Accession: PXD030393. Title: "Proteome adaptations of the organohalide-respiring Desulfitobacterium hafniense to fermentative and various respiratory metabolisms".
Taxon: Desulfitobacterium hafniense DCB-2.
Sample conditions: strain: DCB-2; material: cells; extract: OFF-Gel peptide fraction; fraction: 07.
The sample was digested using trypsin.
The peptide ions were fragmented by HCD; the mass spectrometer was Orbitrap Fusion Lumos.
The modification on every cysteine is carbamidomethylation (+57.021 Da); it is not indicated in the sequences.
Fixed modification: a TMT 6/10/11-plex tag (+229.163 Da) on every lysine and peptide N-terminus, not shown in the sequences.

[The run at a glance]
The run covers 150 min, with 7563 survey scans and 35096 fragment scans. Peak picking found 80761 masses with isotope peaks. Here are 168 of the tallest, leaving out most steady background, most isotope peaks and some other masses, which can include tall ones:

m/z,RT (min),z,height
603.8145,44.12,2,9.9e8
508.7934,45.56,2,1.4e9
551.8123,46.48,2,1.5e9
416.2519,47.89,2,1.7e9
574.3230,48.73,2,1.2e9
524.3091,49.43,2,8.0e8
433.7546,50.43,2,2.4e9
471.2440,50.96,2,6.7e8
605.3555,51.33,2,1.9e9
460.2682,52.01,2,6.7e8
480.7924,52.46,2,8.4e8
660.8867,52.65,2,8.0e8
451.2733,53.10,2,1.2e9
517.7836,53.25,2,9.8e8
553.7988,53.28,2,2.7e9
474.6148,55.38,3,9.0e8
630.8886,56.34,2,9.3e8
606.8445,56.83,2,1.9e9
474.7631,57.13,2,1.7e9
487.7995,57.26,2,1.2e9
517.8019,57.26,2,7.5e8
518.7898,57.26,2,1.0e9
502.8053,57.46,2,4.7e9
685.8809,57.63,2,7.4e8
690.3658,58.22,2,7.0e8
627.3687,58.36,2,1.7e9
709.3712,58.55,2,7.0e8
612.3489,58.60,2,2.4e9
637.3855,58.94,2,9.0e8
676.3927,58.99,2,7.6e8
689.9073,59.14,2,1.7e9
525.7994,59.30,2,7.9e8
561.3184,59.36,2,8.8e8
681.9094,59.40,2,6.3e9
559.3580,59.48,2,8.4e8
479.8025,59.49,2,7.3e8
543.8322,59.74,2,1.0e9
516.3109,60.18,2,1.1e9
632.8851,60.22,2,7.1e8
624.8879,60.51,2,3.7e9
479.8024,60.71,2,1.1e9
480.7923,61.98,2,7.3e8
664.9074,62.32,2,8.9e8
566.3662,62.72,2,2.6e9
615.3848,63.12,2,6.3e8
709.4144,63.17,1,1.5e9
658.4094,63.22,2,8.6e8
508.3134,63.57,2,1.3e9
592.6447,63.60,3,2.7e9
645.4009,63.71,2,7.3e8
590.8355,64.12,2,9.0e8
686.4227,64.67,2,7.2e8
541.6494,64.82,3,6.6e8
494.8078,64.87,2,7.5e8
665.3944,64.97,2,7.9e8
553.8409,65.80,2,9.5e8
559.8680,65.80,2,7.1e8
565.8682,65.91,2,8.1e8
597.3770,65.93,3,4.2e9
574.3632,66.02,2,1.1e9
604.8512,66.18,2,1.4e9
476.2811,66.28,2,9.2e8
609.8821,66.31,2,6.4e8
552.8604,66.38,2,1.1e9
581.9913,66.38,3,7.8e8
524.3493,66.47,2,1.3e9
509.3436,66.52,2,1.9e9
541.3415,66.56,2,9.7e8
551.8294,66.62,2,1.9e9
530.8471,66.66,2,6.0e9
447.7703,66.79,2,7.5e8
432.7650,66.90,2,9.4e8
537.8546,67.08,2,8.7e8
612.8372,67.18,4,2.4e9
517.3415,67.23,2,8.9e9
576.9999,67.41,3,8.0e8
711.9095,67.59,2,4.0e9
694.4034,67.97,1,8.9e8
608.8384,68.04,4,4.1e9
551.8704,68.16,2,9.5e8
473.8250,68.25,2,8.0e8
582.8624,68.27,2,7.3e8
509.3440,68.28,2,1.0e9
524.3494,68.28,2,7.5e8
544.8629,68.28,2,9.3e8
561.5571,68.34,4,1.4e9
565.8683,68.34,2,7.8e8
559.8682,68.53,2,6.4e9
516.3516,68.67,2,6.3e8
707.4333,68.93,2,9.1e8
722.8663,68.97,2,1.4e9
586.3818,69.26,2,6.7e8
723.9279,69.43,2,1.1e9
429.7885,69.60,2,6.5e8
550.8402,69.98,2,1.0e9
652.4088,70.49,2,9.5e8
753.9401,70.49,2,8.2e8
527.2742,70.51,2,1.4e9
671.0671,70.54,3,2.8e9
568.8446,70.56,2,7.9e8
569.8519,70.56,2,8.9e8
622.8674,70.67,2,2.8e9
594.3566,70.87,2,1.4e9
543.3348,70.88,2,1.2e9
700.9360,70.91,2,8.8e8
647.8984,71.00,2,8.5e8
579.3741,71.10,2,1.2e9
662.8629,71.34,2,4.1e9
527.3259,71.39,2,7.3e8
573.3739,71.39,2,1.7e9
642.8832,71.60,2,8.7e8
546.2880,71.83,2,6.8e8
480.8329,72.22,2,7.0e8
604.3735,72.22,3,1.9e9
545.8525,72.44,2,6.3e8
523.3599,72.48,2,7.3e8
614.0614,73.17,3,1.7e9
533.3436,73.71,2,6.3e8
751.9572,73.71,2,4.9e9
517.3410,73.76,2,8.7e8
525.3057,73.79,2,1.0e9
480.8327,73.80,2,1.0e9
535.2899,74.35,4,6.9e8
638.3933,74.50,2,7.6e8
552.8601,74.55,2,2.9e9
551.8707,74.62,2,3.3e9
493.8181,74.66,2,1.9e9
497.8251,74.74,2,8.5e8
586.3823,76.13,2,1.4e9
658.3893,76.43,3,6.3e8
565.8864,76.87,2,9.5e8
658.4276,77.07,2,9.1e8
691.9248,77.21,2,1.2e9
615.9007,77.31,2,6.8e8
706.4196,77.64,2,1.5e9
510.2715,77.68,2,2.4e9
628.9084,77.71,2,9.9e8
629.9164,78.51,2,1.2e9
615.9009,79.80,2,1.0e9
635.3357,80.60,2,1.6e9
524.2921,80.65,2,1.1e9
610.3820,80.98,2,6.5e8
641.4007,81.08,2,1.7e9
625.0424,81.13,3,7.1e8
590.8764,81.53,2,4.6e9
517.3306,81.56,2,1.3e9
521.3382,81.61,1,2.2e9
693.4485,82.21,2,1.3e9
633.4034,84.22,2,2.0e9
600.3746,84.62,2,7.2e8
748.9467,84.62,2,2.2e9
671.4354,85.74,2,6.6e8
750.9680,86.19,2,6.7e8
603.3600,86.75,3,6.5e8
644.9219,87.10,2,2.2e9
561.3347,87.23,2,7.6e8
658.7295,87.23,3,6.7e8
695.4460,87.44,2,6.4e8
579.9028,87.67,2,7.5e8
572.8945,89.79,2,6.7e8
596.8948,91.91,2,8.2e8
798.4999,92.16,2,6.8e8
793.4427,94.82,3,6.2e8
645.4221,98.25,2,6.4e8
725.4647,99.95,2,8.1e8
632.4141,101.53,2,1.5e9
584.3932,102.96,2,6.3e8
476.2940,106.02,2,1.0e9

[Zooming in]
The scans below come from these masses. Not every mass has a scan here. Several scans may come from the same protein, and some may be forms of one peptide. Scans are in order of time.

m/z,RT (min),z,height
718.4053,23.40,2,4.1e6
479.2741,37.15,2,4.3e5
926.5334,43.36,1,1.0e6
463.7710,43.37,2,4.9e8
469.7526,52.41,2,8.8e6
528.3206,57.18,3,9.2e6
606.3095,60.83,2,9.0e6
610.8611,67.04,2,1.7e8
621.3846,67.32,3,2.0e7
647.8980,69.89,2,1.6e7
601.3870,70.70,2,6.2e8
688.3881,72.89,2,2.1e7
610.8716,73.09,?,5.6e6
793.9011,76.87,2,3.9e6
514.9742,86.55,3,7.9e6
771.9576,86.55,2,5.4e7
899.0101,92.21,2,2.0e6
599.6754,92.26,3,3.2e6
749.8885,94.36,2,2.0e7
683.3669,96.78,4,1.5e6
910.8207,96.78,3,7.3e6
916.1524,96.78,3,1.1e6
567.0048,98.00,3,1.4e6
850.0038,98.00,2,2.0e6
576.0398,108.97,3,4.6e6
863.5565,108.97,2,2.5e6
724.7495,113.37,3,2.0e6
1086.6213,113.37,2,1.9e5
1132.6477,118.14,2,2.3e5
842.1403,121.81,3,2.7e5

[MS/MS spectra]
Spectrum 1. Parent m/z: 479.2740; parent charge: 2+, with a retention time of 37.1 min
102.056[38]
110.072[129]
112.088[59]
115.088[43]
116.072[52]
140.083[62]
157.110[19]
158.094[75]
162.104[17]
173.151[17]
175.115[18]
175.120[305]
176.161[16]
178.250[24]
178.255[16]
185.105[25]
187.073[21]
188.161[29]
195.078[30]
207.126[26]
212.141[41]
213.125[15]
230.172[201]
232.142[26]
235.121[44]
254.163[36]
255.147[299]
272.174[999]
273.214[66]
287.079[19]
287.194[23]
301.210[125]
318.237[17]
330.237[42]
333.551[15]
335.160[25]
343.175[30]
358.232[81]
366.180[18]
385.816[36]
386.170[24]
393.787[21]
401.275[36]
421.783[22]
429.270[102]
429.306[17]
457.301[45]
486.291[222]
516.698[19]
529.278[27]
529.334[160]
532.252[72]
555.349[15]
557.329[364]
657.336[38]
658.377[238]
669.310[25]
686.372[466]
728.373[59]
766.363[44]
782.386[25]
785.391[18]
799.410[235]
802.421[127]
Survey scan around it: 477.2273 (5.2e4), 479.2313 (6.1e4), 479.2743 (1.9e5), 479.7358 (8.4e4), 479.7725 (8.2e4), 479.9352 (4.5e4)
Proposed sequence: AQGAEPR [almost certain]
Source protein: 4-phytase (Dhaf_0453, B8G1Z7)
Ions assigned: 272.174 -> y2+ | 686.372 -> b5+ | 557.329 -> b4+ | 175.120 -> y1+ | 255.147 -> y2-NH3+ | 658.377 -> a5+ | 486.291 -> b3+ | 230.172 -> whole tag | 529.334 -> a4+ | 301.210 -> b1+ | 429.270 -> b2+ | 158.094 -> y1-NH3+ | 273.214 -> a1+ | 112.088 -> Imm-R-NH3 | 102.056 -> Imm-E | 657.336 -> y6+ | 254.163 -> y2-H2O+ | 401.275 -> a2+ | 529.278 -> y5+ | 386.170 -> internal QGAE | 157.110 -> y1-H2O+

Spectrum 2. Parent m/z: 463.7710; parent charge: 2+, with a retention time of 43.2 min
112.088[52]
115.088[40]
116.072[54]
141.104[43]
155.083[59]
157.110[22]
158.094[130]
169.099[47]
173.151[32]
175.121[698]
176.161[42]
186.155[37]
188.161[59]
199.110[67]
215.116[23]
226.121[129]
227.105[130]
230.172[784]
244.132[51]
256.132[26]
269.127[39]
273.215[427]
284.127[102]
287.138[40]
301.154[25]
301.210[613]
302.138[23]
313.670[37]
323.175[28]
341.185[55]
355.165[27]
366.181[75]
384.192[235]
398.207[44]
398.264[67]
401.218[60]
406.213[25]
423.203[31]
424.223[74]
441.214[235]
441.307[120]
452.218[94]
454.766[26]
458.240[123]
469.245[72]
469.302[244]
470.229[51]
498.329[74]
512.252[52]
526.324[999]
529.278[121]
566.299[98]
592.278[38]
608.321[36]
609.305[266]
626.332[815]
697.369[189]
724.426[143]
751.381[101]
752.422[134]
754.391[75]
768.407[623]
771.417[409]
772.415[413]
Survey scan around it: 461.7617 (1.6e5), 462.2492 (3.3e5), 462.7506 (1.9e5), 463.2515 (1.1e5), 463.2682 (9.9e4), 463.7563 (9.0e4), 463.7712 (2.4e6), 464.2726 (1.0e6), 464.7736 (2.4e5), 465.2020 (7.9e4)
Proposed sequence: APAGPER [almost certain]
Source protein: 4-phytase (Dhaf_0453, B8G1Z7)
Ions assigned: 526.324 -> b4+ | 626.332 -> y6+ | 230.172 -> whole tag | 175.121 -> y1+ | 301.210 -> b1+ | 273.215 -> a1+ | 609.305 -> y6-NH3+ | 469.302 -> b3+ | 441.214 -> y4-NH3+ | 384.192 -> y3-NH3+ | 724.426 -> a6+ | 752.422 -> b6+ | 158.094 -> y1-NH3+ | 227.105 -> internal PE | 226.121 -> internal PAG | 458.240 -> y4+ | 529.278 -> y5+ | 441.307 -> a3+ | 284.127 -> internal GPE | 452.218 -> internal PAGPE | 498.329 -> a4+ | 398.264 -> b2+ | 199.110 -> internal PE-CO | 401.218 -> y3+ | 155.083 -> internal GP | 112.088 -> Imm-R-NH3 | 512.252 -> y5-NH3+ | 169.099 -> internal PA | 141.104 -> internal PA-CO | 287.138 -> y2-NH3+ | 313.670 -> y6++ | 608.321 -> y6-H2O+ | 323.175 -> internal PAGP | 355.165 -> internal AGPE | 454.766 -> precursor-H2O++ | 157.110 -> y1-H2O+

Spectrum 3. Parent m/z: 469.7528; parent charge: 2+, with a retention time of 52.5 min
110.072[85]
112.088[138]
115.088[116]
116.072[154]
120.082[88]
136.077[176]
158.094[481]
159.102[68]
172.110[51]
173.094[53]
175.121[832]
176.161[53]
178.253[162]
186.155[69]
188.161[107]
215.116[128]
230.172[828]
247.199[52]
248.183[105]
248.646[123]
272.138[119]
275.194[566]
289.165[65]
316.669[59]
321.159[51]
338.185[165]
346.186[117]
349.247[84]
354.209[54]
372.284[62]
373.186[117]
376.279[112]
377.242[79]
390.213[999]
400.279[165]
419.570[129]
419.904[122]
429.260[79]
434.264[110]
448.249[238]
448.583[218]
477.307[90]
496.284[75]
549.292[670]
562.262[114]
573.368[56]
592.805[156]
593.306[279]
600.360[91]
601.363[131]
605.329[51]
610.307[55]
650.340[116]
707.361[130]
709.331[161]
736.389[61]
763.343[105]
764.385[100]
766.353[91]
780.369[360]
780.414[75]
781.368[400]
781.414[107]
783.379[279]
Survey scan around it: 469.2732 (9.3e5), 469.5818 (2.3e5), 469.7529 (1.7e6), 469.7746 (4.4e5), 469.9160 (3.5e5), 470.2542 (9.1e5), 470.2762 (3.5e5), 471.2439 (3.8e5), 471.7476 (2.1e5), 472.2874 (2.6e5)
Proposed sequence: FGDTGGR [almost certain]
Source protein: LiaI-LiaF-like transmembrane region domain-containing protein (Dhaf_1234, B8G176)
Ions assigned: 390.213 -> y4+ | 175.121 -> y1+ | 230.172 -> whole tag | 549.292 -> b3+ | 158.094 -> y1-NH3+ | 112.088 -> Imm-R-NH3 | 707.361 -> b5+ | 215.116 -> y2-NH3+ | 272.138 -> y3-NH3+ | 373.186 -> y4-NH3+ | 650.340 -> b4+ | 562.262 -> y6+ | 434.264 -> b2+ | 764.385 -> b6+ | 120.082 -> Imm-F | 349.247 -> a1+ | 377.242 -> b1+ | 289.165 -> y3+ | 736.389 -> a6+

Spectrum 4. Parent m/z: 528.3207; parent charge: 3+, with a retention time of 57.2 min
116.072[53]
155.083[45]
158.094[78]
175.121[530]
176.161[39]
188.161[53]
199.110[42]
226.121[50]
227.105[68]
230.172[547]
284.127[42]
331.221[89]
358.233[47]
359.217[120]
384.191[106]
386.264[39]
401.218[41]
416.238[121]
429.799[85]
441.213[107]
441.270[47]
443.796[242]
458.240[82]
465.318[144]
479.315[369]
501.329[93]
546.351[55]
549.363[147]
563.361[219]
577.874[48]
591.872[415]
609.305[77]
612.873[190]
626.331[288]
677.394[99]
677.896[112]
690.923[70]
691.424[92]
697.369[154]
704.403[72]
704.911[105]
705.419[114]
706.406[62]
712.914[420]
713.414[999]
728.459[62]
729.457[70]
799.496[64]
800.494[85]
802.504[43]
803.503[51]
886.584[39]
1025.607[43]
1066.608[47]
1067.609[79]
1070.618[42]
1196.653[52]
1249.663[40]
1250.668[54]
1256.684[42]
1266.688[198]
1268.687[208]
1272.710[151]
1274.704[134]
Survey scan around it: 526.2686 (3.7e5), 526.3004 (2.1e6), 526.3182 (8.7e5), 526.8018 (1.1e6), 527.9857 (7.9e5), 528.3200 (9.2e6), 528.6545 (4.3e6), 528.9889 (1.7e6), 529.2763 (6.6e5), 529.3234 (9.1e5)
Against scan 2, the neutral mass is about 656.41 Da heavier. Shared peaks include that scan's y1+, y3+, y4+ and y6+.
Proposed sequence: EGIKAPAGPER [almost certain]
Source protein: 4-phytase (Dhaf_0453, B8G1Z7)
Ions assigned: 230.172 -> whole tag | 175.121 -> y1+ | 591.872 -> b8++ | 479.315 -> b5++ | 626.331 -> y6+ | 443.796 -> b4++ | 563.361 -> b7++ | 612.873 -> y10++ | 697.369 -> y7+ | 416.238 -> b2+ | 359.217 -> b1+ | 441.213 -> y4-NH3+ | 384.191 -> y3-NH3+ | 501.329 -> a3+ | 331.221 -> a1+ | 458.240 -> y4+ | 158.094 -> y1-NH3+ | 609.305 -> y6-NH3+ | 227.105 -> internal PE | 226.121 -> internal PAG | 155.083 -> internal GP | 284.127 -> internal GPE | 199.110 -> internal PE-CO | 401.218 -> y3+ | 886.584 -> b4+

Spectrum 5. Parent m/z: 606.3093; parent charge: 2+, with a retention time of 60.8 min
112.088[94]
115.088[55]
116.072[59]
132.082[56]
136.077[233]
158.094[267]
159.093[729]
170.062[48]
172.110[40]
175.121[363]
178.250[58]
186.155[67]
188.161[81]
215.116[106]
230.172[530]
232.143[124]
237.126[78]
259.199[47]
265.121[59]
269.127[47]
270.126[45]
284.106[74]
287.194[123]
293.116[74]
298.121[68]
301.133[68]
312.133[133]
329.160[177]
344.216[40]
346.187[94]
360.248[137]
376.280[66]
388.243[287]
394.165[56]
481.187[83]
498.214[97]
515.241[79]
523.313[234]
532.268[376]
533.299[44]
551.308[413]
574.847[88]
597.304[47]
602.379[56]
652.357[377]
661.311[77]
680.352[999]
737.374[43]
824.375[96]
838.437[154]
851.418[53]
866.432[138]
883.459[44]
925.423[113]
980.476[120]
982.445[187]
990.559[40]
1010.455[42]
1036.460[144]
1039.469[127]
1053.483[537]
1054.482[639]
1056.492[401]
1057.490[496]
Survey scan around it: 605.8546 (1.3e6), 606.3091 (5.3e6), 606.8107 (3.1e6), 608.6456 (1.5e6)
Proposed sequence: GTYEWNGR [almost certain]
Source protein: LiaI-LiaF-like transmembrane region domain-containing protein (Dhaf_1234, B8G176)
Ions assigned: 680.352 -> b4+ | 159.093 -> Imm-W | 230.172 -> whole tag | 551.308 -> b3+ | 652.357 -> a4+ | 532.268 -> y4+ | 175.121 -> y1+ | 388.243 -> b2+ | 158.094 -> y1-NH3+ | 523.313 -> a3+ | 136.077 -> Imm-Y | 329.160 -> y3-NH3+ | 838.437 -> a5+ | 866.432 -> b5+ | 360.248 -> a2+ | 232.143 -> y2+ | 287.194 -> b1+ | 980.476 -> b6+ | 925.423 -> y7+ | 215.116 -> y2-NH3+ | 824.375 -> y6+ | 346.187 -> y3+ | 112.088 -> Imm-R-NH3 | 515.241 -> y4-NH3+ | 237.126 -> internal TY-CO | 661.311 -> y5+ | 293.116 -> internal YE | 301.133 -> internal WN | 265.121 -> internal TY | 394.165 -> internal TYE | 259.199 -> a1+ | 597.304 -> precursor-H2O++ | 533.299 -> b3-H2O+

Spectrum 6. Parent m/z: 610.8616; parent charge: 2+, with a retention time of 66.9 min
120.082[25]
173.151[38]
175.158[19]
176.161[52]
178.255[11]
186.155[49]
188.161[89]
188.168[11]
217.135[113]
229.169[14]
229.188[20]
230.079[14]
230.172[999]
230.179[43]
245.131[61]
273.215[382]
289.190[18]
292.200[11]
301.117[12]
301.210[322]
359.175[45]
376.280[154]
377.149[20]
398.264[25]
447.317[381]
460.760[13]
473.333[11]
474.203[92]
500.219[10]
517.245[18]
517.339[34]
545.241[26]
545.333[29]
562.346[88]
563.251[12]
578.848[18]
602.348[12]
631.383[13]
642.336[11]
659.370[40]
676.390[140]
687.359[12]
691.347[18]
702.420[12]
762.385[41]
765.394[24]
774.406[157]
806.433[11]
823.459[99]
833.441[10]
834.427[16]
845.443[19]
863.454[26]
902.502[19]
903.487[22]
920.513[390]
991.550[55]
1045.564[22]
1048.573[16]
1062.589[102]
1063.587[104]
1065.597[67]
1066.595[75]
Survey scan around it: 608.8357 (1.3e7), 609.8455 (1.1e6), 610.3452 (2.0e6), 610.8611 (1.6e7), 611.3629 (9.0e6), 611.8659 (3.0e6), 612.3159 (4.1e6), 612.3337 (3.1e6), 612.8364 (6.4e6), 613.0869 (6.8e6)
Proposed sequence: APFNDAK [almost certain]
Source protein: 4-phytase (Dhaf_0453, B8G1Z7)
Ions assigned: 230.172 -> whole tag | 920.513 -> y6+ | 273.215 -> a1+ | 447.317 -> y2+ | 301.210 -> b1+ | 774.406 -> b5+ | 376.280 -> y1+ | 676.390 -> y4+ | 217.135 -> internal PF-CO | 823.459 -> y5+ | 474.203 -> internal PFND | 562.346 -> y3+ | 245.131 -> internal PF | 359.175 -> internal PFN | 517.339 -> a3+ | 545.333 -> b3+ | 545.241 -> internal PFNDA | 120.082 -> Imm-F | 398.264 -> b2+ | 903.487 -> y6-NH3+ | 377.149 -> internal FND | 845.443 -> b6+ | 902.502 -> y6-H2O+ | 230.079 -> internal ND | 460.760 -> y6++ | 301.117 -> internal NDA | 602.348 -> precursor-NH3++ | 806.433 -> y5-NH3+

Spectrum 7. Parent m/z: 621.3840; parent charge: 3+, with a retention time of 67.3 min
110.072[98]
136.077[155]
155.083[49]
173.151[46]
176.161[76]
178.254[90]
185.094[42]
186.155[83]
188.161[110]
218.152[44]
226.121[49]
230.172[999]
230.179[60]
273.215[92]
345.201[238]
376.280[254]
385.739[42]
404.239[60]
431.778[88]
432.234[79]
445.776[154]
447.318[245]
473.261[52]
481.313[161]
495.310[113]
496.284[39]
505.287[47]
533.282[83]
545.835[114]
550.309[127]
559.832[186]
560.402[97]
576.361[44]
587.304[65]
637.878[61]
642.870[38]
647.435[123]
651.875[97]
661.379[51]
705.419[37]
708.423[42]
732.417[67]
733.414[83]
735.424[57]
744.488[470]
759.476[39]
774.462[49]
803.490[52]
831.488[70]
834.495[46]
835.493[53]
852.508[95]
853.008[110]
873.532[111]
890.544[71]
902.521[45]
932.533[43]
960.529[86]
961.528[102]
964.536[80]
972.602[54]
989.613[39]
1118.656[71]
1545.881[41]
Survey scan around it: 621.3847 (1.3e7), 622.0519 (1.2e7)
Proposed sequence: DSTKVEPSLAK [almost certain]
Source protein: 4-phytase (Dhaf_0453, B8G1Z7)
Ions assigned: 230.172 -> whole tag | 744.488 -> y5+ | 376.280 -> y1+ | 447.318 -> y2+ | 345.201 -> b1+ | 559.832 -> b6++ | 445.776 -> b4++ | 647.435 -> y4+ | 495.310 -> b5++ | 873.532 -> y6+ | 651.875 -> b8++ | 560.402 -> y3+ | 533.282 -> b3+ | 432.234 -> b2+ | 1118.656 -> b6+ | 890.544 -> b4+ | 404.239 -> a2+ | 735.424 -> b10-NH3++ | 972.602 -> y7+ | 505.287 -> a3+ | 185.094 -> internal PS | 708.423 -> b9++ | 759.476 -> y10++ | 989.613 -> b5+ | 642.870 -> b8-H2O++

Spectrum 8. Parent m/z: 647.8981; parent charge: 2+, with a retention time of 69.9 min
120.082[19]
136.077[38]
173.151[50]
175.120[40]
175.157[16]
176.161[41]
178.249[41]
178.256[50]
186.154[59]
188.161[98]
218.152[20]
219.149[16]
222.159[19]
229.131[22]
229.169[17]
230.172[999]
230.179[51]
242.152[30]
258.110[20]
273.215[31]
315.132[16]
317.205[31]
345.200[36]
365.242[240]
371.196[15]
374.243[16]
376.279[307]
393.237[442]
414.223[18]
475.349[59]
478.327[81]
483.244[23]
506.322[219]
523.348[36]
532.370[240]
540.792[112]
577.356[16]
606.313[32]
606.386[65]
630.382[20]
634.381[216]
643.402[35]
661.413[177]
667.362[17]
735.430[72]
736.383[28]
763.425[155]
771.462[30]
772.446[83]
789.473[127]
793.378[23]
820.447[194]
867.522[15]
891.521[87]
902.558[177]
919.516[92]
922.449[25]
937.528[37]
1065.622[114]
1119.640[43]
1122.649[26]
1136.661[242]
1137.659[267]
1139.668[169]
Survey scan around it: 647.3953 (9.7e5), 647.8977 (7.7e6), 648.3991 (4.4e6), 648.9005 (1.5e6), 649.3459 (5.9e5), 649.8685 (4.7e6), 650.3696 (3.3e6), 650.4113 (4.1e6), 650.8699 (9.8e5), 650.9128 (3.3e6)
Proposed sequence: YLQEGVK [almost certain]
Source protein: 4-phytase (Dhaf_0453, B8G1Z7)
Ions assigned: 230.172 -> whole tag | 393.237 -> b1+ | 376.279 -> y1+ | 365.242 -> a1+ | 532.370 -> y3+ | 506.322 -> b2+ | 634.381 -> b3+ | 820.447 -> b5+ | 902.558 -> y6+ | 661.413 -> y4+ | 763.425 -> b4+ | 789.473 -> y5+ | 919.516 -> b6+ | 891.521 -> a6+ | 772.446 -> y5-NH3+ | 478.327 -> a2+ | 735.430 -> a4+ | 606.386 -> a3+ | 475.349 -> y2+ | 136.077 -> Imm-Y | 643.402 -> y4-H2O+ | 771.462 -> y5-H2O+ | 242.152 -> internal LQ | 258.110 -> internal QE | 315.132 -> internal QEG | 371.196 -> internal LQE

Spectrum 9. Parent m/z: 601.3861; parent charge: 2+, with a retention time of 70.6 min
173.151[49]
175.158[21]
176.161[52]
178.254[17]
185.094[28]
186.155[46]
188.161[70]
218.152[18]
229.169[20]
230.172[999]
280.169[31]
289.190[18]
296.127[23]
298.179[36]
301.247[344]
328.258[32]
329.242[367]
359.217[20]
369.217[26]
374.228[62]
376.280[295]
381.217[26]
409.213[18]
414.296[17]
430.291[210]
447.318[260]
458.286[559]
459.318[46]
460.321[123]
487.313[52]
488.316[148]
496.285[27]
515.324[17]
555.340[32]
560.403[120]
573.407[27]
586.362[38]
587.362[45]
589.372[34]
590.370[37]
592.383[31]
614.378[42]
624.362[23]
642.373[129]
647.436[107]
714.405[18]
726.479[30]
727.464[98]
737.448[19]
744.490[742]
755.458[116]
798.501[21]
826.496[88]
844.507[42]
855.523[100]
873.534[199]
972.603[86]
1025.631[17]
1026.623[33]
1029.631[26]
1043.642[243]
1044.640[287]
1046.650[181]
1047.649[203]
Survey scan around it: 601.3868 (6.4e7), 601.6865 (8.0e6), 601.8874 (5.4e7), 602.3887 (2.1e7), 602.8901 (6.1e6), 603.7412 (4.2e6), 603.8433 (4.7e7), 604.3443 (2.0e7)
Compared with scan 7, the neutral mass is about 660.37 Da lighter. Shared peaks include scan 7's y1+, y2+, y3+, y4+, y5+ and y6+. Shifted by that mass: scan 7's b5+ to 329.242 (b1+ here), b6+ to 458.286 (b2+ here).
Proposed sequence: VEPSLAK [almost certain]
Source protein: 4-phytase (Dhaf_0453, B8G1Z7)
Ions assigned: 230.172 -> whole tag | 744.490 -> y5+ | 458.286 -> b2+ | 329.242 -> b1+ | 301.247 -> a1+ | 376.280 -> y1+ | 447.318 -> y2+ | 430.291 -> a2+ | 873.534 -> y6+ | 642.373 -> b4+ | 560.403 -> y3+ | 755.458 -> b5+ | 647.436 -> y4+ | 855.523 -> y6-H2O+ | 727.464 -> y5-NH3+ | 826.496 -> b6+ | 614.378 -> a4+ | 298.179 -> internal PSL | 555.340 -> b3+ | 280.169 -> internal PSL-H2O | 592.383 -> precursor-H2O++ | 726.479 -> y5-H2O+ | 185.094 -> internal PS | 369.217 -> internal PSLA | 624.362 -> b4-H2O+ | 798.501 -> a6+ | 737.448 -> b5-H2O+

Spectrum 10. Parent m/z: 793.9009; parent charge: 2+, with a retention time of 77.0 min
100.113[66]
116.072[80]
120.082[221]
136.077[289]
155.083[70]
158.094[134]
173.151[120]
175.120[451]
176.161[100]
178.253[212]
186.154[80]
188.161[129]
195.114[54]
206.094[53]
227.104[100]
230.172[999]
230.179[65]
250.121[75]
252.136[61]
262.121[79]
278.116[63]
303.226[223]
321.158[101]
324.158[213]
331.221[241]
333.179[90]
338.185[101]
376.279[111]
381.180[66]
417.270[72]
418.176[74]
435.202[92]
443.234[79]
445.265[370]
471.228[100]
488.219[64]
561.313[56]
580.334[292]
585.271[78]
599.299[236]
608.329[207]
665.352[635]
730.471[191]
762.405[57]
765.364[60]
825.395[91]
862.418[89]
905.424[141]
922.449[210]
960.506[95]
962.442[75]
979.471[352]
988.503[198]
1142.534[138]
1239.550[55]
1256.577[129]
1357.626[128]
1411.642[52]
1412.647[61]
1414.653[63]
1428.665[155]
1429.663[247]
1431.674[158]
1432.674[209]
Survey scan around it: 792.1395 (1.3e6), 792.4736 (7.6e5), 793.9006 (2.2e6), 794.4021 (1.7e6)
Proposed sequence: TNYGPPEFNYR [almost certain]
Source protein: LiaI-LiaF-like transmembrane region domain-containing protein (Dhaf_1234, B8G176)
Ions assigned: 230.172 -> whole tag | 665.352 -> b4+ | 175.120 -> y1+ | 445.265 -> b2+ | 979.471 -> y8+ | 580.334 -> a3+ | 136.077 -> Imm-Y | 331.221 -> b1+ | 599.299 -> y4+ | 303.226 -> a1+ | 120.082 -> Imm-F | 324.158 -> internal PPE | 922.449 -> y7+ | 608.329 -> b3+ | 988.503 -> b7+ | 905.424 -> y7-NH3+ | 1142.534 -> y9+ | 158.094 -> y1-NH3+ | 1256.577 -> y10+ | 321.158 -> y2-NH3+ | 338.185 -> y2+ | 227.104 -> internal PE | 471.228 -> internal PPEF | 960.506 -> a7+ | 435.202 -> y3-NH3+ | 825.395 -> y6+ | 262.121 -> internal FN | 585.271 -> internal PPEFN | 250.121 -> internal NY-CO | 962.442 -> y8-NH3+ | 417.270 -> a2+ | 155.083 -> internal GP | 381.180 -> internal GPPE | 488.219 -> internal PEFN | 278.116 -> internal NY | 252.136 -> internal GPP | 762.405 -> b5+ | 1239.550 -> y10-NH3+ | 195.114 -> internal PP

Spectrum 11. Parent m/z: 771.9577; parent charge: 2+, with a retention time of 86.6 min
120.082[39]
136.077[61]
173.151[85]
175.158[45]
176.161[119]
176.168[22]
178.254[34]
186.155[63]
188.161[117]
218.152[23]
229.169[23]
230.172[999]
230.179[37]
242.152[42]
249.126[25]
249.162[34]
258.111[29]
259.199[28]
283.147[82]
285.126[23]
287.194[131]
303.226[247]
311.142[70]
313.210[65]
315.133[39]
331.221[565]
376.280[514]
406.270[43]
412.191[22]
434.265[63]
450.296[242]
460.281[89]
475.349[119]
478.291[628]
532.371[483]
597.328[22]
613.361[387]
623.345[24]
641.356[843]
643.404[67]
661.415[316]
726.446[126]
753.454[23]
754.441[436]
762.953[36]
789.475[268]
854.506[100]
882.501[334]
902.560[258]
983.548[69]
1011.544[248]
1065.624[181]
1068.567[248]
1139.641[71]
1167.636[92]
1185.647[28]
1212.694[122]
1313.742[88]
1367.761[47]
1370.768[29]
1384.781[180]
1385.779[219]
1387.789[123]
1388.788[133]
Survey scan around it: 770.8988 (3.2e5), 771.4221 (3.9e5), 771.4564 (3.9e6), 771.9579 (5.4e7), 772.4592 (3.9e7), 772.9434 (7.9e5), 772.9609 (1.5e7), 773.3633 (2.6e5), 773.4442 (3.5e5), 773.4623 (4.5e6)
Against scan 8, this peptide measures about 248.12 Da heavier. Recurring here: that scan's y1+, y2+, y3+, y4+, y5+ and y6+. Shifted by that mass: scan 8's b1+ to 641.356 (b3+ here), b2+ to 754.441 (b4+ here), b3+ to 882.501 (b5+ here), b4+ to 1011.544 (b6+ here), b5+ to 1068.567 (b7+ here).
Proposed sequence: TFYLQEGVK [almost certain]
Source protein: 4-phytase (Dhaf_0453, B8G1Z7)
Ions assigned: 230.172 -> whole tag | 641.356 -> b3+ | 478.291 -> b2+ | 331.221 -> b1+ | 376.280 -> y1+ | 532.371 -> y3+ | 754.441 -> b4+ | 613.361 -> a3+ | 882.501 -> b5+ | 661.415 -> y4+ | 789.475 -> y5+ | 902.560 -> y6+ | 1011.544 -> b6+ | 1068.567 -> b7+ | 303.226 -> a1+ | 450.296 -> a2+ | 1065.624 -> y7+ | 726.446 -> a4+ | 1212.694 -> y8+ | 475.349 -> y2+ | 854.506 -> a5+ | 1167.636 -> b8+ | 460.281 -> b2-H2O+ | 283.147 -> internal FY-CO | 1139.641 -> a8+ | 311.142 -> internal FY | 983.548 -> a6+ | 643.404 -> y4-H2O+ | 136.077 -> Imm-Y | 242.152 -> internal LQ | 120.082 -> Imm-F | 315.133 -> internal QEG | 762.953 -> precursor-H2O++ | 258.111 -> internal QE | 623.345 -> b3-H2O+

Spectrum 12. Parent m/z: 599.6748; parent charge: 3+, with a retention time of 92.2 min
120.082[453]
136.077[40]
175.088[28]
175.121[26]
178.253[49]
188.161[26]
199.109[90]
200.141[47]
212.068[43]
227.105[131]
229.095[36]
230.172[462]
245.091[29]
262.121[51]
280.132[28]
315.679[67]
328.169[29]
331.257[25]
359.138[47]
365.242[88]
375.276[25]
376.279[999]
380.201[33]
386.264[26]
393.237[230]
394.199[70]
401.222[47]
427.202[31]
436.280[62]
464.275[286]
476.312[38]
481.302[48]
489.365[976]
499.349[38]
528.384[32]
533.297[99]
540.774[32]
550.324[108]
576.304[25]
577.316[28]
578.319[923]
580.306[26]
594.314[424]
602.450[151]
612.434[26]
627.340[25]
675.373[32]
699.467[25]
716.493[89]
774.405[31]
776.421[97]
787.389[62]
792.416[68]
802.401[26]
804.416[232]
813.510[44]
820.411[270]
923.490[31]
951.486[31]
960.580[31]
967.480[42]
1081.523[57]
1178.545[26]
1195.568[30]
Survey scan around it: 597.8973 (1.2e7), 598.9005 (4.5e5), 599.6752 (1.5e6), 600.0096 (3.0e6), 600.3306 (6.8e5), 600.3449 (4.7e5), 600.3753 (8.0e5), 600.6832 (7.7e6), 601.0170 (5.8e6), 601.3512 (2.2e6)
Proposed sequence: YANP[+15.9949]EFNNLIK [about even]
Source protein: 4-phytase (Dhaf_0453, B8G1Z7), if the peptide is right
Ions assigned: 376.279 -> y1+ | 489.365 -> y2+ | 578.319 -> b3+ | 230.172 -> whole tag | 120.082 -> Imm-F | 464.275 -> b2+ | 820.411 -> b5+ | 393.237 -> b1+ | 602.450 -> y3+ | 550.324 -> a3+ | 716.493 -> y4+ | 365.242 -> a1+ | 792.416 -> a5+ | 436.280 -> a2+ | 1081.523 -> b7+ | 262.121 -> internal FN | 813.510 -> y5-NH3+ | 967.480 -> b6+ | 136.077 -> Imm-Y | 229.095 -> internal NN | 960.580 -> y6-NH3+ | 1195.568 -> b8+ | 802.401 -> b5-H2O+ | 1178.545 -> b8-NH3+ | 699.467 -> y4-NH3+

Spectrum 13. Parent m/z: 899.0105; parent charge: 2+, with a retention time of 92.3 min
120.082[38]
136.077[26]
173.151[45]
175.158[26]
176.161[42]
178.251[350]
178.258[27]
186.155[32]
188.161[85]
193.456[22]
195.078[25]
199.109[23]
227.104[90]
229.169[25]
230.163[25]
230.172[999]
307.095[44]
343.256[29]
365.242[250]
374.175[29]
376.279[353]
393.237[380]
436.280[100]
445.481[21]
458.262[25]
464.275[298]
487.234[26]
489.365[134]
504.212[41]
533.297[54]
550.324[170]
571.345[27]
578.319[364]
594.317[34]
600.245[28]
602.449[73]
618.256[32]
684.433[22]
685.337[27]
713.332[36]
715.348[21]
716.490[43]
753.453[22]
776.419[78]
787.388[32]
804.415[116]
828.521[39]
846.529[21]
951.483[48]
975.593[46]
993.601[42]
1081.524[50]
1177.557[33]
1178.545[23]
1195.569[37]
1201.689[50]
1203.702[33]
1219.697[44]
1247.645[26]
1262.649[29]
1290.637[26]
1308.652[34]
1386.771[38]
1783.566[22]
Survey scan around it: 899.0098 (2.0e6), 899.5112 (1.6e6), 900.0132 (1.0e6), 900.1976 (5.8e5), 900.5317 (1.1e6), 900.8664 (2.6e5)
Proposed sequence: no confident match

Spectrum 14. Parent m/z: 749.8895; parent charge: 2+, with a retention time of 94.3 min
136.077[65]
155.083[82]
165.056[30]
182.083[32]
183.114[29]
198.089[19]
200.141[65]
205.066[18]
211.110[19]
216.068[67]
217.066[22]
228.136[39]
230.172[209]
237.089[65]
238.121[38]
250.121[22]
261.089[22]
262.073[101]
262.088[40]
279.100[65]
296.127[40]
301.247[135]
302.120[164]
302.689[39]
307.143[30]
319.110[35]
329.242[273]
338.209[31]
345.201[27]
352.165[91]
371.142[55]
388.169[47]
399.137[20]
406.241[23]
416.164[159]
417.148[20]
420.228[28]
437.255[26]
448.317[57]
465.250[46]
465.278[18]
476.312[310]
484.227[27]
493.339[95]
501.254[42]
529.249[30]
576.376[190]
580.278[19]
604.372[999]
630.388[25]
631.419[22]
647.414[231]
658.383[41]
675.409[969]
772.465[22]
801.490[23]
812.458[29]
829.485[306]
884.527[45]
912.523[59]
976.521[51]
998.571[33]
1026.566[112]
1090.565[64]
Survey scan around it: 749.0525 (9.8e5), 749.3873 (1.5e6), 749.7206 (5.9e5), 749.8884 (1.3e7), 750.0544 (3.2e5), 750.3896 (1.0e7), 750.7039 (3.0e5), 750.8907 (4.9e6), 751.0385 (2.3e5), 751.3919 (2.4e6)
Proposed sequence: VFQAPGM[+15.9949]NINY [almost certain]
Source protein: 4-phytase (Dhaf_0453, B8G1Z7)
Ions assigned: 604.372 -> b3+ | 675.409 -> b4+ | 476.312 -> b2+ | 829.485 -> b6+ | 329.242 -> b1+ | 647.414 -> a4+ | 230.172 -> whole tag | 576.376 -> a3+ | 302.120 -> internal PGM[+15.9949] | 416.164 -> internal PGM[+15.9949]N | 301.247 -> a1+ | 1026.566 -> b8-CH4SO+ | 155.083 -> internal PG | 279.100 -> y2-NH3+ | 136.077 -> Imm-Y | 200.141 -> internal NI-CO | 1090.565 -> b8+ | 912.523 -> b7-CH4SO+ | 448.317 -> a2+ | 976.521 -> b7+ | 658.383 -> b4-NH3+ | 296.127 -> y2+ | 262.088 -> internal M[+15.9949]N | 228.136 -> internal NI | 319.110 -> internal GM[+15.9949]N | 182.083 -> y1+ | 529.249 -> internal PGM[+15.9949]NI | 812.458 -> b6-NH3+ | 801.490 -> a6+ | 772.465 -> b5+ | 205.066 -> internal GM[+15.9949]

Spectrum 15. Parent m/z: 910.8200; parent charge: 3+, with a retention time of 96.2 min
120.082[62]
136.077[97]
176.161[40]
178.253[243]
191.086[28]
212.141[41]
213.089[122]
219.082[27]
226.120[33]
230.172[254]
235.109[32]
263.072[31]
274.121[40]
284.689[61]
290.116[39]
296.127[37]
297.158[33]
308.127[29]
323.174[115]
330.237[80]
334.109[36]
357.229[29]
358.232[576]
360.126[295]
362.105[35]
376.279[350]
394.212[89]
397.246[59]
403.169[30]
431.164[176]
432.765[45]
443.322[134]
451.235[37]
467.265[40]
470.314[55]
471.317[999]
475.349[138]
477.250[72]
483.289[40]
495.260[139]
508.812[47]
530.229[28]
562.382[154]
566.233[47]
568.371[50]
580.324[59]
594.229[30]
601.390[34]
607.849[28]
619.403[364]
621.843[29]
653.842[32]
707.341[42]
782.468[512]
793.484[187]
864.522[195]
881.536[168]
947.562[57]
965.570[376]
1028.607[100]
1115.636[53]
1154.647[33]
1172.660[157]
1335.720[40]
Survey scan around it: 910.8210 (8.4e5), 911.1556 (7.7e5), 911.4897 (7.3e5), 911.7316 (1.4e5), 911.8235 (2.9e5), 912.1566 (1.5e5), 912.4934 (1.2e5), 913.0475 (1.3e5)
Proposed sequence: QIPPQATPDM[+15.9949]AYGSFVYGSVK [almost certain]
Source protein: 4-phytase (Dhaf_0453, B8G1Z7)
Ions assigned: 471.317 -> b2+ | 358.232 -> b1+ | 782.468 -> y5+ | 965.570 -> b7+ | 619.403 -> y4+ | 376.279 -> y1+ | 360.126 -> internal PDM[+15.9949] | 230.172 -> whole tag | 864.522 -> b6+ | 793.484 -> b5+ | 431.164 -> internal PDM[+15.9949]A | 881.536 -> y6+ | 1172.660 -> y9+ | 562.382 -> y3+ | 495.260 -> internal PPQAT | 475.349 -> y2+ | 443.322 -> a2+ | 213.089 -> internal PD | 323.174 -> internal PPQ | 1028.607 -> y7+ | 136.077 -> Imm-Y | 394.212 -> internal PPQA | 330.237 -> a1+ | 120.082 -> Imm-F | 947.562 -> b7-H2O+ | 1115.636 -> y8+ | 568.371 -> b3+ | 1335.720 -> y10+ | 290.116 -> internal YGS-H2O | 334.109 -> internal DM[+15.9949]A | 601.390 -> y4-H2O+ | 226.120 -> internal PQ | 1154.647 -> y9-H2O+ | 297.158 -> internal PQA | 235.109 -> internal AY | 263.072 -> internal DM[+15.9949] | 594.229 -> internal PDM[+15.9949]AY | 308.127 -> internal YGS | 191.086 -> internal M[+15.9949]A-CO | 219.082 -> internal M[+15.9949]A

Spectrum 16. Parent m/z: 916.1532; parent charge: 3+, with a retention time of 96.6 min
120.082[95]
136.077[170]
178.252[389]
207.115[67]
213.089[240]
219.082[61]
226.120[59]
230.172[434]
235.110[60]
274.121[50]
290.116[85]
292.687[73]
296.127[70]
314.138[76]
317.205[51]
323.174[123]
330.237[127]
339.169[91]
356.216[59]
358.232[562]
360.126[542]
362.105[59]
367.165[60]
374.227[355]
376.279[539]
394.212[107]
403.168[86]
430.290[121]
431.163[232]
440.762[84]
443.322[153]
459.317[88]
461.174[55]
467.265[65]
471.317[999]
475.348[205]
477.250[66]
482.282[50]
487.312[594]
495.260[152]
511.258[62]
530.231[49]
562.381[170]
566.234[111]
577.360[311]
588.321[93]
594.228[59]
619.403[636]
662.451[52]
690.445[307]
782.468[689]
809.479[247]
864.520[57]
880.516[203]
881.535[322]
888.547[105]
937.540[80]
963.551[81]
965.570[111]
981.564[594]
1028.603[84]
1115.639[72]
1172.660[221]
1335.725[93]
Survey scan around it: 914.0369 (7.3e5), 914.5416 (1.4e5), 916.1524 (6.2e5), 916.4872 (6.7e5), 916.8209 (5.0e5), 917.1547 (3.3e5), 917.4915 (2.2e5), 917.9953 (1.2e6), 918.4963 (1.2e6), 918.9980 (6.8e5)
Proposed sequence: QIP[+15.9949]PQATPDM[+15.9949]AYGSFVYGSVK [about even] or QIPP[+15.9949]QATPDM[+15.9949]AYGSFVYGSVK [less likely] or QIP[+15.9949]PQATP[+15.9949]DMAYGSFVYGSVK [less likely]
Positional isomers that this scan does not fully resolve.
Source protein: 4-phytase (Dhaf_0453, B8G1Z7), if the peptide is right
Ions assigned (top candidate): 471.317 -> b2+ | 782.468 -> y5+ | 619.403 -> y4+ | 981.564 -> b7+ | 358.232 -> b1+ | 360.126 -> internal PDM[+15.9949] | 376.279 -> y1+ | 230.172 -> whole tag | 881.535 -> y6+ | 809.479 -> b5+ | 213.089 -> internal PD | 431.163 -> internal PDM[+15.9949]A | 1172.660 -> y9+ | 475.348 -> y2+ | 880.516 -> b6+ | 136.077 -> Imm-Y | 562.381 -> y3+ | 443.322 -> a2+ | 495.260 -> internal PQATP | 330.237 -> a1+ | 120.082 -> Imm-F | 1335.725 -> y10+ | 339.169 -> internal P[+15.9949]PQ | 1028.603 -> y7+ | 963.551 -> b7-H2O+ | 314.138 -> internal TPD | 1115.639 -> y8+ | 296.127 -> internal TPD-H2O | 207.115 -> internal AY-CO | 511.258 -> internal P[+15.9949]PQAT | 219.082 -> internal M[+15.9949]A | 235.110 -> internal AY | 594.228 -> internal PDM[+15.9949]AY | 226.120 -> internal PQ | 461.174 -> internal TPDM[+15.9949]

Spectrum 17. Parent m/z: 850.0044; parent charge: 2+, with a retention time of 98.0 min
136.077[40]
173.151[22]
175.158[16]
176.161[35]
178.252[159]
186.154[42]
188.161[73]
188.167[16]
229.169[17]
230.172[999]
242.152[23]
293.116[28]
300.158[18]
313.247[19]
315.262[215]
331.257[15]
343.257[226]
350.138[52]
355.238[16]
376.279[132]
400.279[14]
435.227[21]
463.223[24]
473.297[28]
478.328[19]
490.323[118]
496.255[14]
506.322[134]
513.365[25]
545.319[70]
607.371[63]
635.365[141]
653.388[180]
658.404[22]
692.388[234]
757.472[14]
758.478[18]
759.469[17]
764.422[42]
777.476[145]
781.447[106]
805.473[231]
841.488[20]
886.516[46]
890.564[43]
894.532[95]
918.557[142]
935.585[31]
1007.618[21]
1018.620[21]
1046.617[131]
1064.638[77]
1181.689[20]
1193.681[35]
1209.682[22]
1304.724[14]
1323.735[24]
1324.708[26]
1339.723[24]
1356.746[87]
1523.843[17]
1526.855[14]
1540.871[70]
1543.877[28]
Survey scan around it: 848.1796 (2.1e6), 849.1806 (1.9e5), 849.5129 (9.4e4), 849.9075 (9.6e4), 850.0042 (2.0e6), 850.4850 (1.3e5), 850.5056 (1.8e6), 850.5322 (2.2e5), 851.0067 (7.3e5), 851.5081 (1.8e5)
Proposed sequence: IYEGLLQYNK [almost certain]
Source protein: 4-phytase (Dhaf_0453, B8G1Z7)
Ions assigned: 230.172 -> whole tag | 692.388 -> b4+ | 805.473 -> b5+ | 343.257 -> b1+ | 315.262 -> a1+ | 653.388 -> y3+ | 777.476 -> a5+ | 918.557 -> b6+ | 635.365 -> b3+ | 506.322 -> b2+ | 376.279 -> y1+ | 1046.617 -> b7+ | 490.323 -> y2+ | 781.447 -> y4+ | 894.532 -> y5+ | 1356.746 -> y9+ | 1064.638 -> y7+ | 607.371 -> a3+ | 350.138 -> internal YEG | 890.564 -> a6+ | 764.422 -> y4-NH3+ | 136.077 -> Imm-Y | 1193.681 -> y8+ | 293.116 -> internal YE | 473.297 -> y2-NH3+ | 463.223 -> internal YEGL | 1323.735 -> b9+ | 1339.723 -> y9-NH3+ | 242.152 -> internal LQ | 1209.682 -> b8+ | 1018.620 -> a7+ | 1007.618 -> y6+ | 841.488 -> precursor-NH3++ | 1181.689 -> a8+ | 478.328 -> a2+ | 300.158 -> internal EGL | 355.238 -> internal LLQ

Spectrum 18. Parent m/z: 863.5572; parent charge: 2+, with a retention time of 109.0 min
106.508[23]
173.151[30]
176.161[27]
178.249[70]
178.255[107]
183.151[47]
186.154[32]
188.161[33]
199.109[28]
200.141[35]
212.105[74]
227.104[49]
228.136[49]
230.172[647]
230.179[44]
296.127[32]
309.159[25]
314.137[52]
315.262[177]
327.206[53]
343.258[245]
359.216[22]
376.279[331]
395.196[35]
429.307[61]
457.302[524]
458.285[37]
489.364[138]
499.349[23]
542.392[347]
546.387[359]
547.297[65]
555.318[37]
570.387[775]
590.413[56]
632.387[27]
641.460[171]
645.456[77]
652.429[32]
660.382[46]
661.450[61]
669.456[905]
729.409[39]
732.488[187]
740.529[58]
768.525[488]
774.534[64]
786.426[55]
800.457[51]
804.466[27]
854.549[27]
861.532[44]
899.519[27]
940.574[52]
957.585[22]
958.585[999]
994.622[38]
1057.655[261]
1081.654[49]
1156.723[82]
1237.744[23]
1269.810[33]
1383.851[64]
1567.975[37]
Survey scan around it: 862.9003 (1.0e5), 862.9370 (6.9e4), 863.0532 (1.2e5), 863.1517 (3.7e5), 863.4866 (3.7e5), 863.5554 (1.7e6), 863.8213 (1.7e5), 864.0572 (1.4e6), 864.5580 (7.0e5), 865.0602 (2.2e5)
Proposed sequence: LNLVVPESVGLK [almost certain]
Source protein: LiaI-LiaF-like transmembrane region domain-containing protein (Dhaf_1234, B8G176)
Ions assigned: 958.585 -> y7+ | 669.456 -> b4+ | 570.387 -> b3+ | 230.172 -> whole tag | 457.302 -> b2+ | 768.525 -> b5+ | 546.387 -> y3+ | 542.392 -> a3+ | 376.279 -> y1+ | 1057.655 -> y8+ | 343.258 -> b1+ | 732.488 -> y5+ | 315.262 -> a1+ | 641.460 -> a4+ | 489.364 -> y2+ | 1156.723 -> y9+ | 645.456 -> y4+ | 1383.851 -> y11+ | 429.307 -> a2+ | 740.529 -> a5+ | 327.206 -> internal NLV | 940.574 -> y7-H2O+ | 314.137 -> internal PES | 228.136 -> internal NL | 1081.654 -> b8+ | 227.104 -> internal PE | 861.532 -> y6+ | 994.622 -> b7+ | 200.141 -> internal NL-CO | 1269.810 -> y10+ | 652.429 -> b4-NH3+ | 296.127 -> internal PES-H2O | 199.109 -> internal PE-CO | 854.549 -> precursor-H2O++ | 1237.744 -> b10+

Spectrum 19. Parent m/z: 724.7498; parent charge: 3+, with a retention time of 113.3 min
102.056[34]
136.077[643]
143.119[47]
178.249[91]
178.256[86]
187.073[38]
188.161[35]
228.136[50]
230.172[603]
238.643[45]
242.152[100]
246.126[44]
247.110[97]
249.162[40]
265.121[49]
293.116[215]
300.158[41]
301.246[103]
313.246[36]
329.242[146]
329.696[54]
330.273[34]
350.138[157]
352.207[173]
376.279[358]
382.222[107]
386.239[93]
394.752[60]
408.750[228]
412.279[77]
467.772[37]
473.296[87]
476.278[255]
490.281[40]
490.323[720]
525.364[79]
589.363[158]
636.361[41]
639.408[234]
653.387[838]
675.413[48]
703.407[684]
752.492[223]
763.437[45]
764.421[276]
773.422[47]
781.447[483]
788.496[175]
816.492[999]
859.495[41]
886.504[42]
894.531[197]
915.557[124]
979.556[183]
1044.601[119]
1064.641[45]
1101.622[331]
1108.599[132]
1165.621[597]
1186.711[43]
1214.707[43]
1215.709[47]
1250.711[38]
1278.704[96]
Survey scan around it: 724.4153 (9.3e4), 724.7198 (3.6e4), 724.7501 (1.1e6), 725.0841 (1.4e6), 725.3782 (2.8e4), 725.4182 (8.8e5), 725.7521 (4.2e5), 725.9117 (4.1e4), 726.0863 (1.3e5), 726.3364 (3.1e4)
Compared with scan 17, the neutral mass is about 473.23 Da heavier. Shared peaks include that scan's y1+, y2+, y3+, y4+, y5+ and y7+. Shifted by that mass: that scan's b1+ to 816.492 (b5+ here), b2+ to 979.556 (b6+ here), b3+ to 1108.599 (b7+ here), b4+ to 1165.621 (b8+ here), b5+ to 1278.704 (b9+ here).
Proposed sequence: VM[+15.9949]INIYEGLLQYNK [almost certain]
Source protein: 4-phytase (Dhaf_0453, B8G1Z7)
Ions assigned: 816.492 -> b5+ | 653.387 -> y3+ | 490.323 -> y2+ | 703.407 -> b4+ | 136.077 -> Imm-Y | 230.172 -> whole tag | 1165.621 -> b8+ | 781.447 -> y4+ | 376.279 -> y1+ | 1101.622 -> b8-CH4SO+ | 764.421 -> y4-NH3+ | 476.278 -> b2+ | 639.408 -> b4-CH4SO+ | 752.492 -> b5-CH4SO+ | 293.116 -> internal YE | 894.531 -> y5+ | 979.556 -> b6+ | 788.496 -> a5+ | 589.363 -> b3+ | 350.138 -> internal YEG | 329.242 -> b1+ | 1108.599 -> b7+ | 915.557 -> b6-CH4SO+ | 1044.601 -> b7-CH4SO+ | 301.246 -> a1+ | 242.152 -> internal LQ | 1278.704 -> b9+ | 473.296 -> y2-NH3+ | 525.364 -> b3-CH4SO+ | 412.279 -> b2-CH4SO+ | 228.136 -> internal IN | 265.121 -> internal YE-CO | 675.413 -> a4+ | 1215.709 -> b9-CH4SO+ M+1 | 1064.641 -> y7+ | 763.437 -> y4-H2O+ | 1214.707 -> b9-CH4SO+ | 636.361 -> y3-NH3+ | 300.158 -> internal EGL | 1250.711 -> a9+ | 187.073 -> internal EG | 102.056 -> Imm-E

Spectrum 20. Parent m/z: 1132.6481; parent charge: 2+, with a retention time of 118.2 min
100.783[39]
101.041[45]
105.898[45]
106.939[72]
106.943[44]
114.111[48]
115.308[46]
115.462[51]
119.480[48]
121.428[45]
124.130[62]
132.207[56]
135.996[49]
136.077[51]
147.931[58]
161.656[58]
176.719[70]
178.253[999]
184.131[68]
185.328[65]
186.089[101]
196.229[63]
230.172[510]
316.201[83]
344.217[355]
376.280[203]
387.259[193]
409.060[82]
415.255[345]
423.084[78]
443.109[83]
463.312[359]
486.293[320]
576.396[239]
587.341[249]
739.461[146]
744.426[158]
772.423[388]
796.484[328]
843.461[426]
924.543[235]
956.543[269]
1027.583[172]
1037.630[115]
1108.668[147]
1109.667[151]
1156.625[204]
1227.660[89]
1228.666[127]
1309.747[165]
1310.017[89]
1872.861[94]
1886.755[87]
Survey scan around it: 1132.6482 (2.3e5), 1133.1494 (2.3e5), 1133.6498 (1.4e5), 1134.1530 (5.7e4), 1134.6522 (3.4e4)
Proposed sequence: NAATGQALAEAIQGYLSK [almost certain]
Source protein: 4-phytase (Dhaf_0453, B8G1Z7)
Ions assigned: 230.172 -> whole tag | 843.461 -> b7+ | 772.423 -> b6+ | 463.312 -> y2+ | 344.217 -> b1+ | 415.255 -> b2+ | 796.484 -> y5+ | 486.293 -> b3+ | 956.543 -> b8+ | 587.341 -> b4+ | 576.396 -> y3+ | 924.543 -> y6+ | 1156.625 -> b10+ | 376.280 -> y1+ | 387.259 -> a2+ | 1027.583 -> b9+ | 744.426 -> a6+ | 1109.667 -> y8+ M+1 | 1108.668 -> y8+ | 739.461 -> y4+ | 1228.666 -> b11+ M+1 | 1037.630 -> y7+ | 186.089 -> internal GQ | 1227.660 -> b11+ | 136.077 -> Imm-Y

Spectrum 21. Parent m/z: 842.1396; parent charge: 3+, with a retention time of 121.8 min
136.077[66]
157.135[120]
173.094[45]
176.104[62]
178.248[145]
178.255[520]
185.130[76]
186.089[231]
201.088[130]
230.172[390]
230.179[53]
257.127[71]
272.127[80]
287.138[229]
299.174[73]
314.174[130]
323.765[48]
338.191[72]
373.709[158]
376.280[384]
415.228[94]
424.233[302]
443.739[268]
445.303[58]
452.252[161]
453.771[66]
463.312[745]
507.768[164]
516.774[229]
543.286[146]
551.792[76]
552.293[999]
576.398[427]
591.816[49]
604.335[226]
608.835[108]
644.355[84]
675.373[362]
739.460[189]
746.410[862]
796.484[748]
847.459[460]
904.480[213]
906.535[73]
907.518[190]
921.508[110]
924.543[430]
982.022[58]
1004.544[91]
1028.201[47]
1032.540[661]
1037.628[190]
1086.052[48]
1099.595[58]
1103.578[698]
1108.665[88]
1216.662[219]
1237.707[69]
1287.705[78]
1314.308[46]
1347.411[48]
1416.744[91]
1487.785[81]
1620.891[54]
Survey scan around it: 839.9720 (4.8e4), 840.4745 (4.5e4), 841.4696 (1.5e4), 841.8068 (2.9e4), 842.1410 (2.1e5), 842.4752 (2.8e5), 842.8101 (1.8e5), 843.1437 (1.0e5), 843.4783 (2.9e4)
Relative to scan 20, this peptide measures about 260.12 Da heavier. Shared peaks include scan 20's y1+, y2+, y3+, y4+, y5+, y6+, y7+ and y8+. Shifted by that mass: that scan's b1+ to 604.335 (b3+ here), b2+ to 675.373 (b4+ here), b3+ to 746.410 (b5+ here), b4+ to 847.459 (b6+ here), b6+ to 1032.540 (b8+ here).
Proposed sequence: PYNAATGQALAEAIQGYLSK [almost certain]
Source protein: 4-phytase (Dhaf_0453, B8G1Z7)
Ions assigned: 746.410 -> b5+ | 796.484 -> y5+ | 463.312 -> y2+ | 1103.578 -> b9+ | 1032.540 -> b8+ | 847.459 -> b6+ | 924.543 -> y6+ | 576.398 -> y3+ | 230.172 -> whole tag | 376.280 -> y1+ | 675.373 -> b4+ | 186.089 -> internal NA | 287.138 -> internal TGQ | 604.335 -> b3+ | 1216.662 -> b10+ | 904.480 -> b7+ | 1037.628 -> y7+ | 907.518 -> y6-NH3+ | 739.460 -> y4+ | 201.088 -> internal AE | 314.174 -> internal LAE | 157.135 -> internal AL-CO | 1416.744 -> b12+ | 1004.544 -> a8+ | 1108.665 -> y8+ | 1487.785 -> b13+ | 272.127 -> internal AEA | 1287.705 -> b11+ | 185.130 -> internal AL | 299.174 -> internal IQG | 906.535 -> y6-H2O+ | 257.127 -> internal NAA | 1237.707 -> y9+ | 136.077 -> Imm-Y | 453.771 -> y6-H2O++ | 1099.595 -> y19++ | 445.303 -> y2-H2O+ | 173.094 -> internal AT

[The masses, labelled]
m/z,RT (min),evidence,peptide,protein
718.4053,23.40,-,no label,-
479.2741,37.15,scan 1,AQGAEPR,4-phytase (B8G1Z7)
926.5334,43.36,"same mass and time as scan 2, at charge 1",APAGPER,4-phytase (B8G1Z7)
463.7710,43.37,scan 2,APAGPER,4-phytase (B8G1Z7)
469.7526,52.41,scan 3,FGDTGGR,LiaI-LiaF-like transmembrane region domain-containing protein (B8G176)
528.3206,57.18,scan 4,EGIKAPAGPER,4-phytase (B8G1Z7)
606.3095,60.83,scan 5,GTYEWNGR,LiaI-LiaF-like transmembrane region domain-containing protein (B8G176)
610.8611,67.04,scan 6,APFNDAK,4-phytase (B8G1Z7)
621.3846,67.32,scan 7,DSTKVEPSLAK,4-phytase (B8G1Z7)
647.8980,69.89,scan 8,YLQEGVK,4-phytase (B8G1Z7)
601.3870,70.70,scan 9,VEPSLAK,4-phytase (B8G1Z7)
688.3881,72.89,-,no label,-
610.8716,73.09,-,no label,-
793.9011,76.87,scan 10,TNYGPPEFNYR,LiaI-LiaF-like transmembrane region domain-containing protein (B8G176)
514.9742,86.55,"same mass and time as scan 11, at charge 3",TFYLQEGVK,4-phytase (B8G1Z7)
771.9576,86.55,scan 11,TFYLQEGVK,4-phytase (B8G1Z7)
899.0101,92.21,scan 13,no label,-
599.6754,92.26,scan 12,YANP[+15.9949]EFNNLIK (uncertain),"4-phytase (B8G1Z7), if the peptide is right"
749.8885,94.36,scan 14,VFQAPGM[+15.9949]NINY,4-phytase (B8G1Z7)
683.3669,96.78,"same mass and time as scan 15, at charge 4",QIPPQATPDM[+15.9949]AYGSFVYGSVK,4-phytase (B8G1Z7)
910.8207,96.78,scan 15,QIPPQATPDM[+15.9949]AYGSFVYGSVK,4-phytase (B8G1Z7)
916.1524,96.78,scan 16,QIP[+15.9949]PQATPDM[+15.9949]AYGSFVYGSVK (only a guess),"4-phytase (B8G1Z7), if the peptide is right"
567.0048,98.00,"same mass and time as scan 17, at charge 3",IYEGLLQYNK,4-phytase (B8G1Z7)
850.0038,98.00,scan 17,IYEGLLQYNK,4-phytase (B8G1Z7)
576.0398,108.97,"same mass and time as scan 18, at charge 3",LNLVVPESVGLK,LiaI-LiaF-like transmembrane region domain-containing protein (B8G176)
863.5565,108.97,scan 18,LNLVVPESVGLK,LiaI-LiaF-like transmembrane region domain-containing protein (B8G176)
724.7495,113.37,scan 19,VM[+15.9949]INIYEGLLQYNK,4-phytase (B8G1Z7)
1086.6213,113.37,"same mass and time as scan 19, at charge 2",VM[+15.9949]INIYEGLLQYNK,4-phytase (B8G1Z7)
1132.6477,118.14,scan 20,NAATGQALAEAIQGYLSK,4-phytase (B8G1Z7)
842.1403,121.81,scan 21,PYNAATGQALAEAIQGYLSK,4-phytase (B8G1Z7)

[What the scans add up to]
- Scans 1, 2, 4, 6, 7, 8, 9, 11, 14, 15, 17, 19, 20 and 21: 14 peptides of 4-phytase (Dhaf_0453, B8G1Z7). These scans cover residues 50-56, 71-95, 107-115, 134-154, 280-290, 298-304, 377-396 and 464-474 of its 526 residues. Scans 12 and 16 may belong here too.
- Scans 3, 5, 10 and 18: 4 peptides of LiaI-LiaF-like transmembrane region domain-containing protein (Dhaf_1234, B8G176). These scans cover residues 138-156, 226-232 and 244-255 of its 320 residues.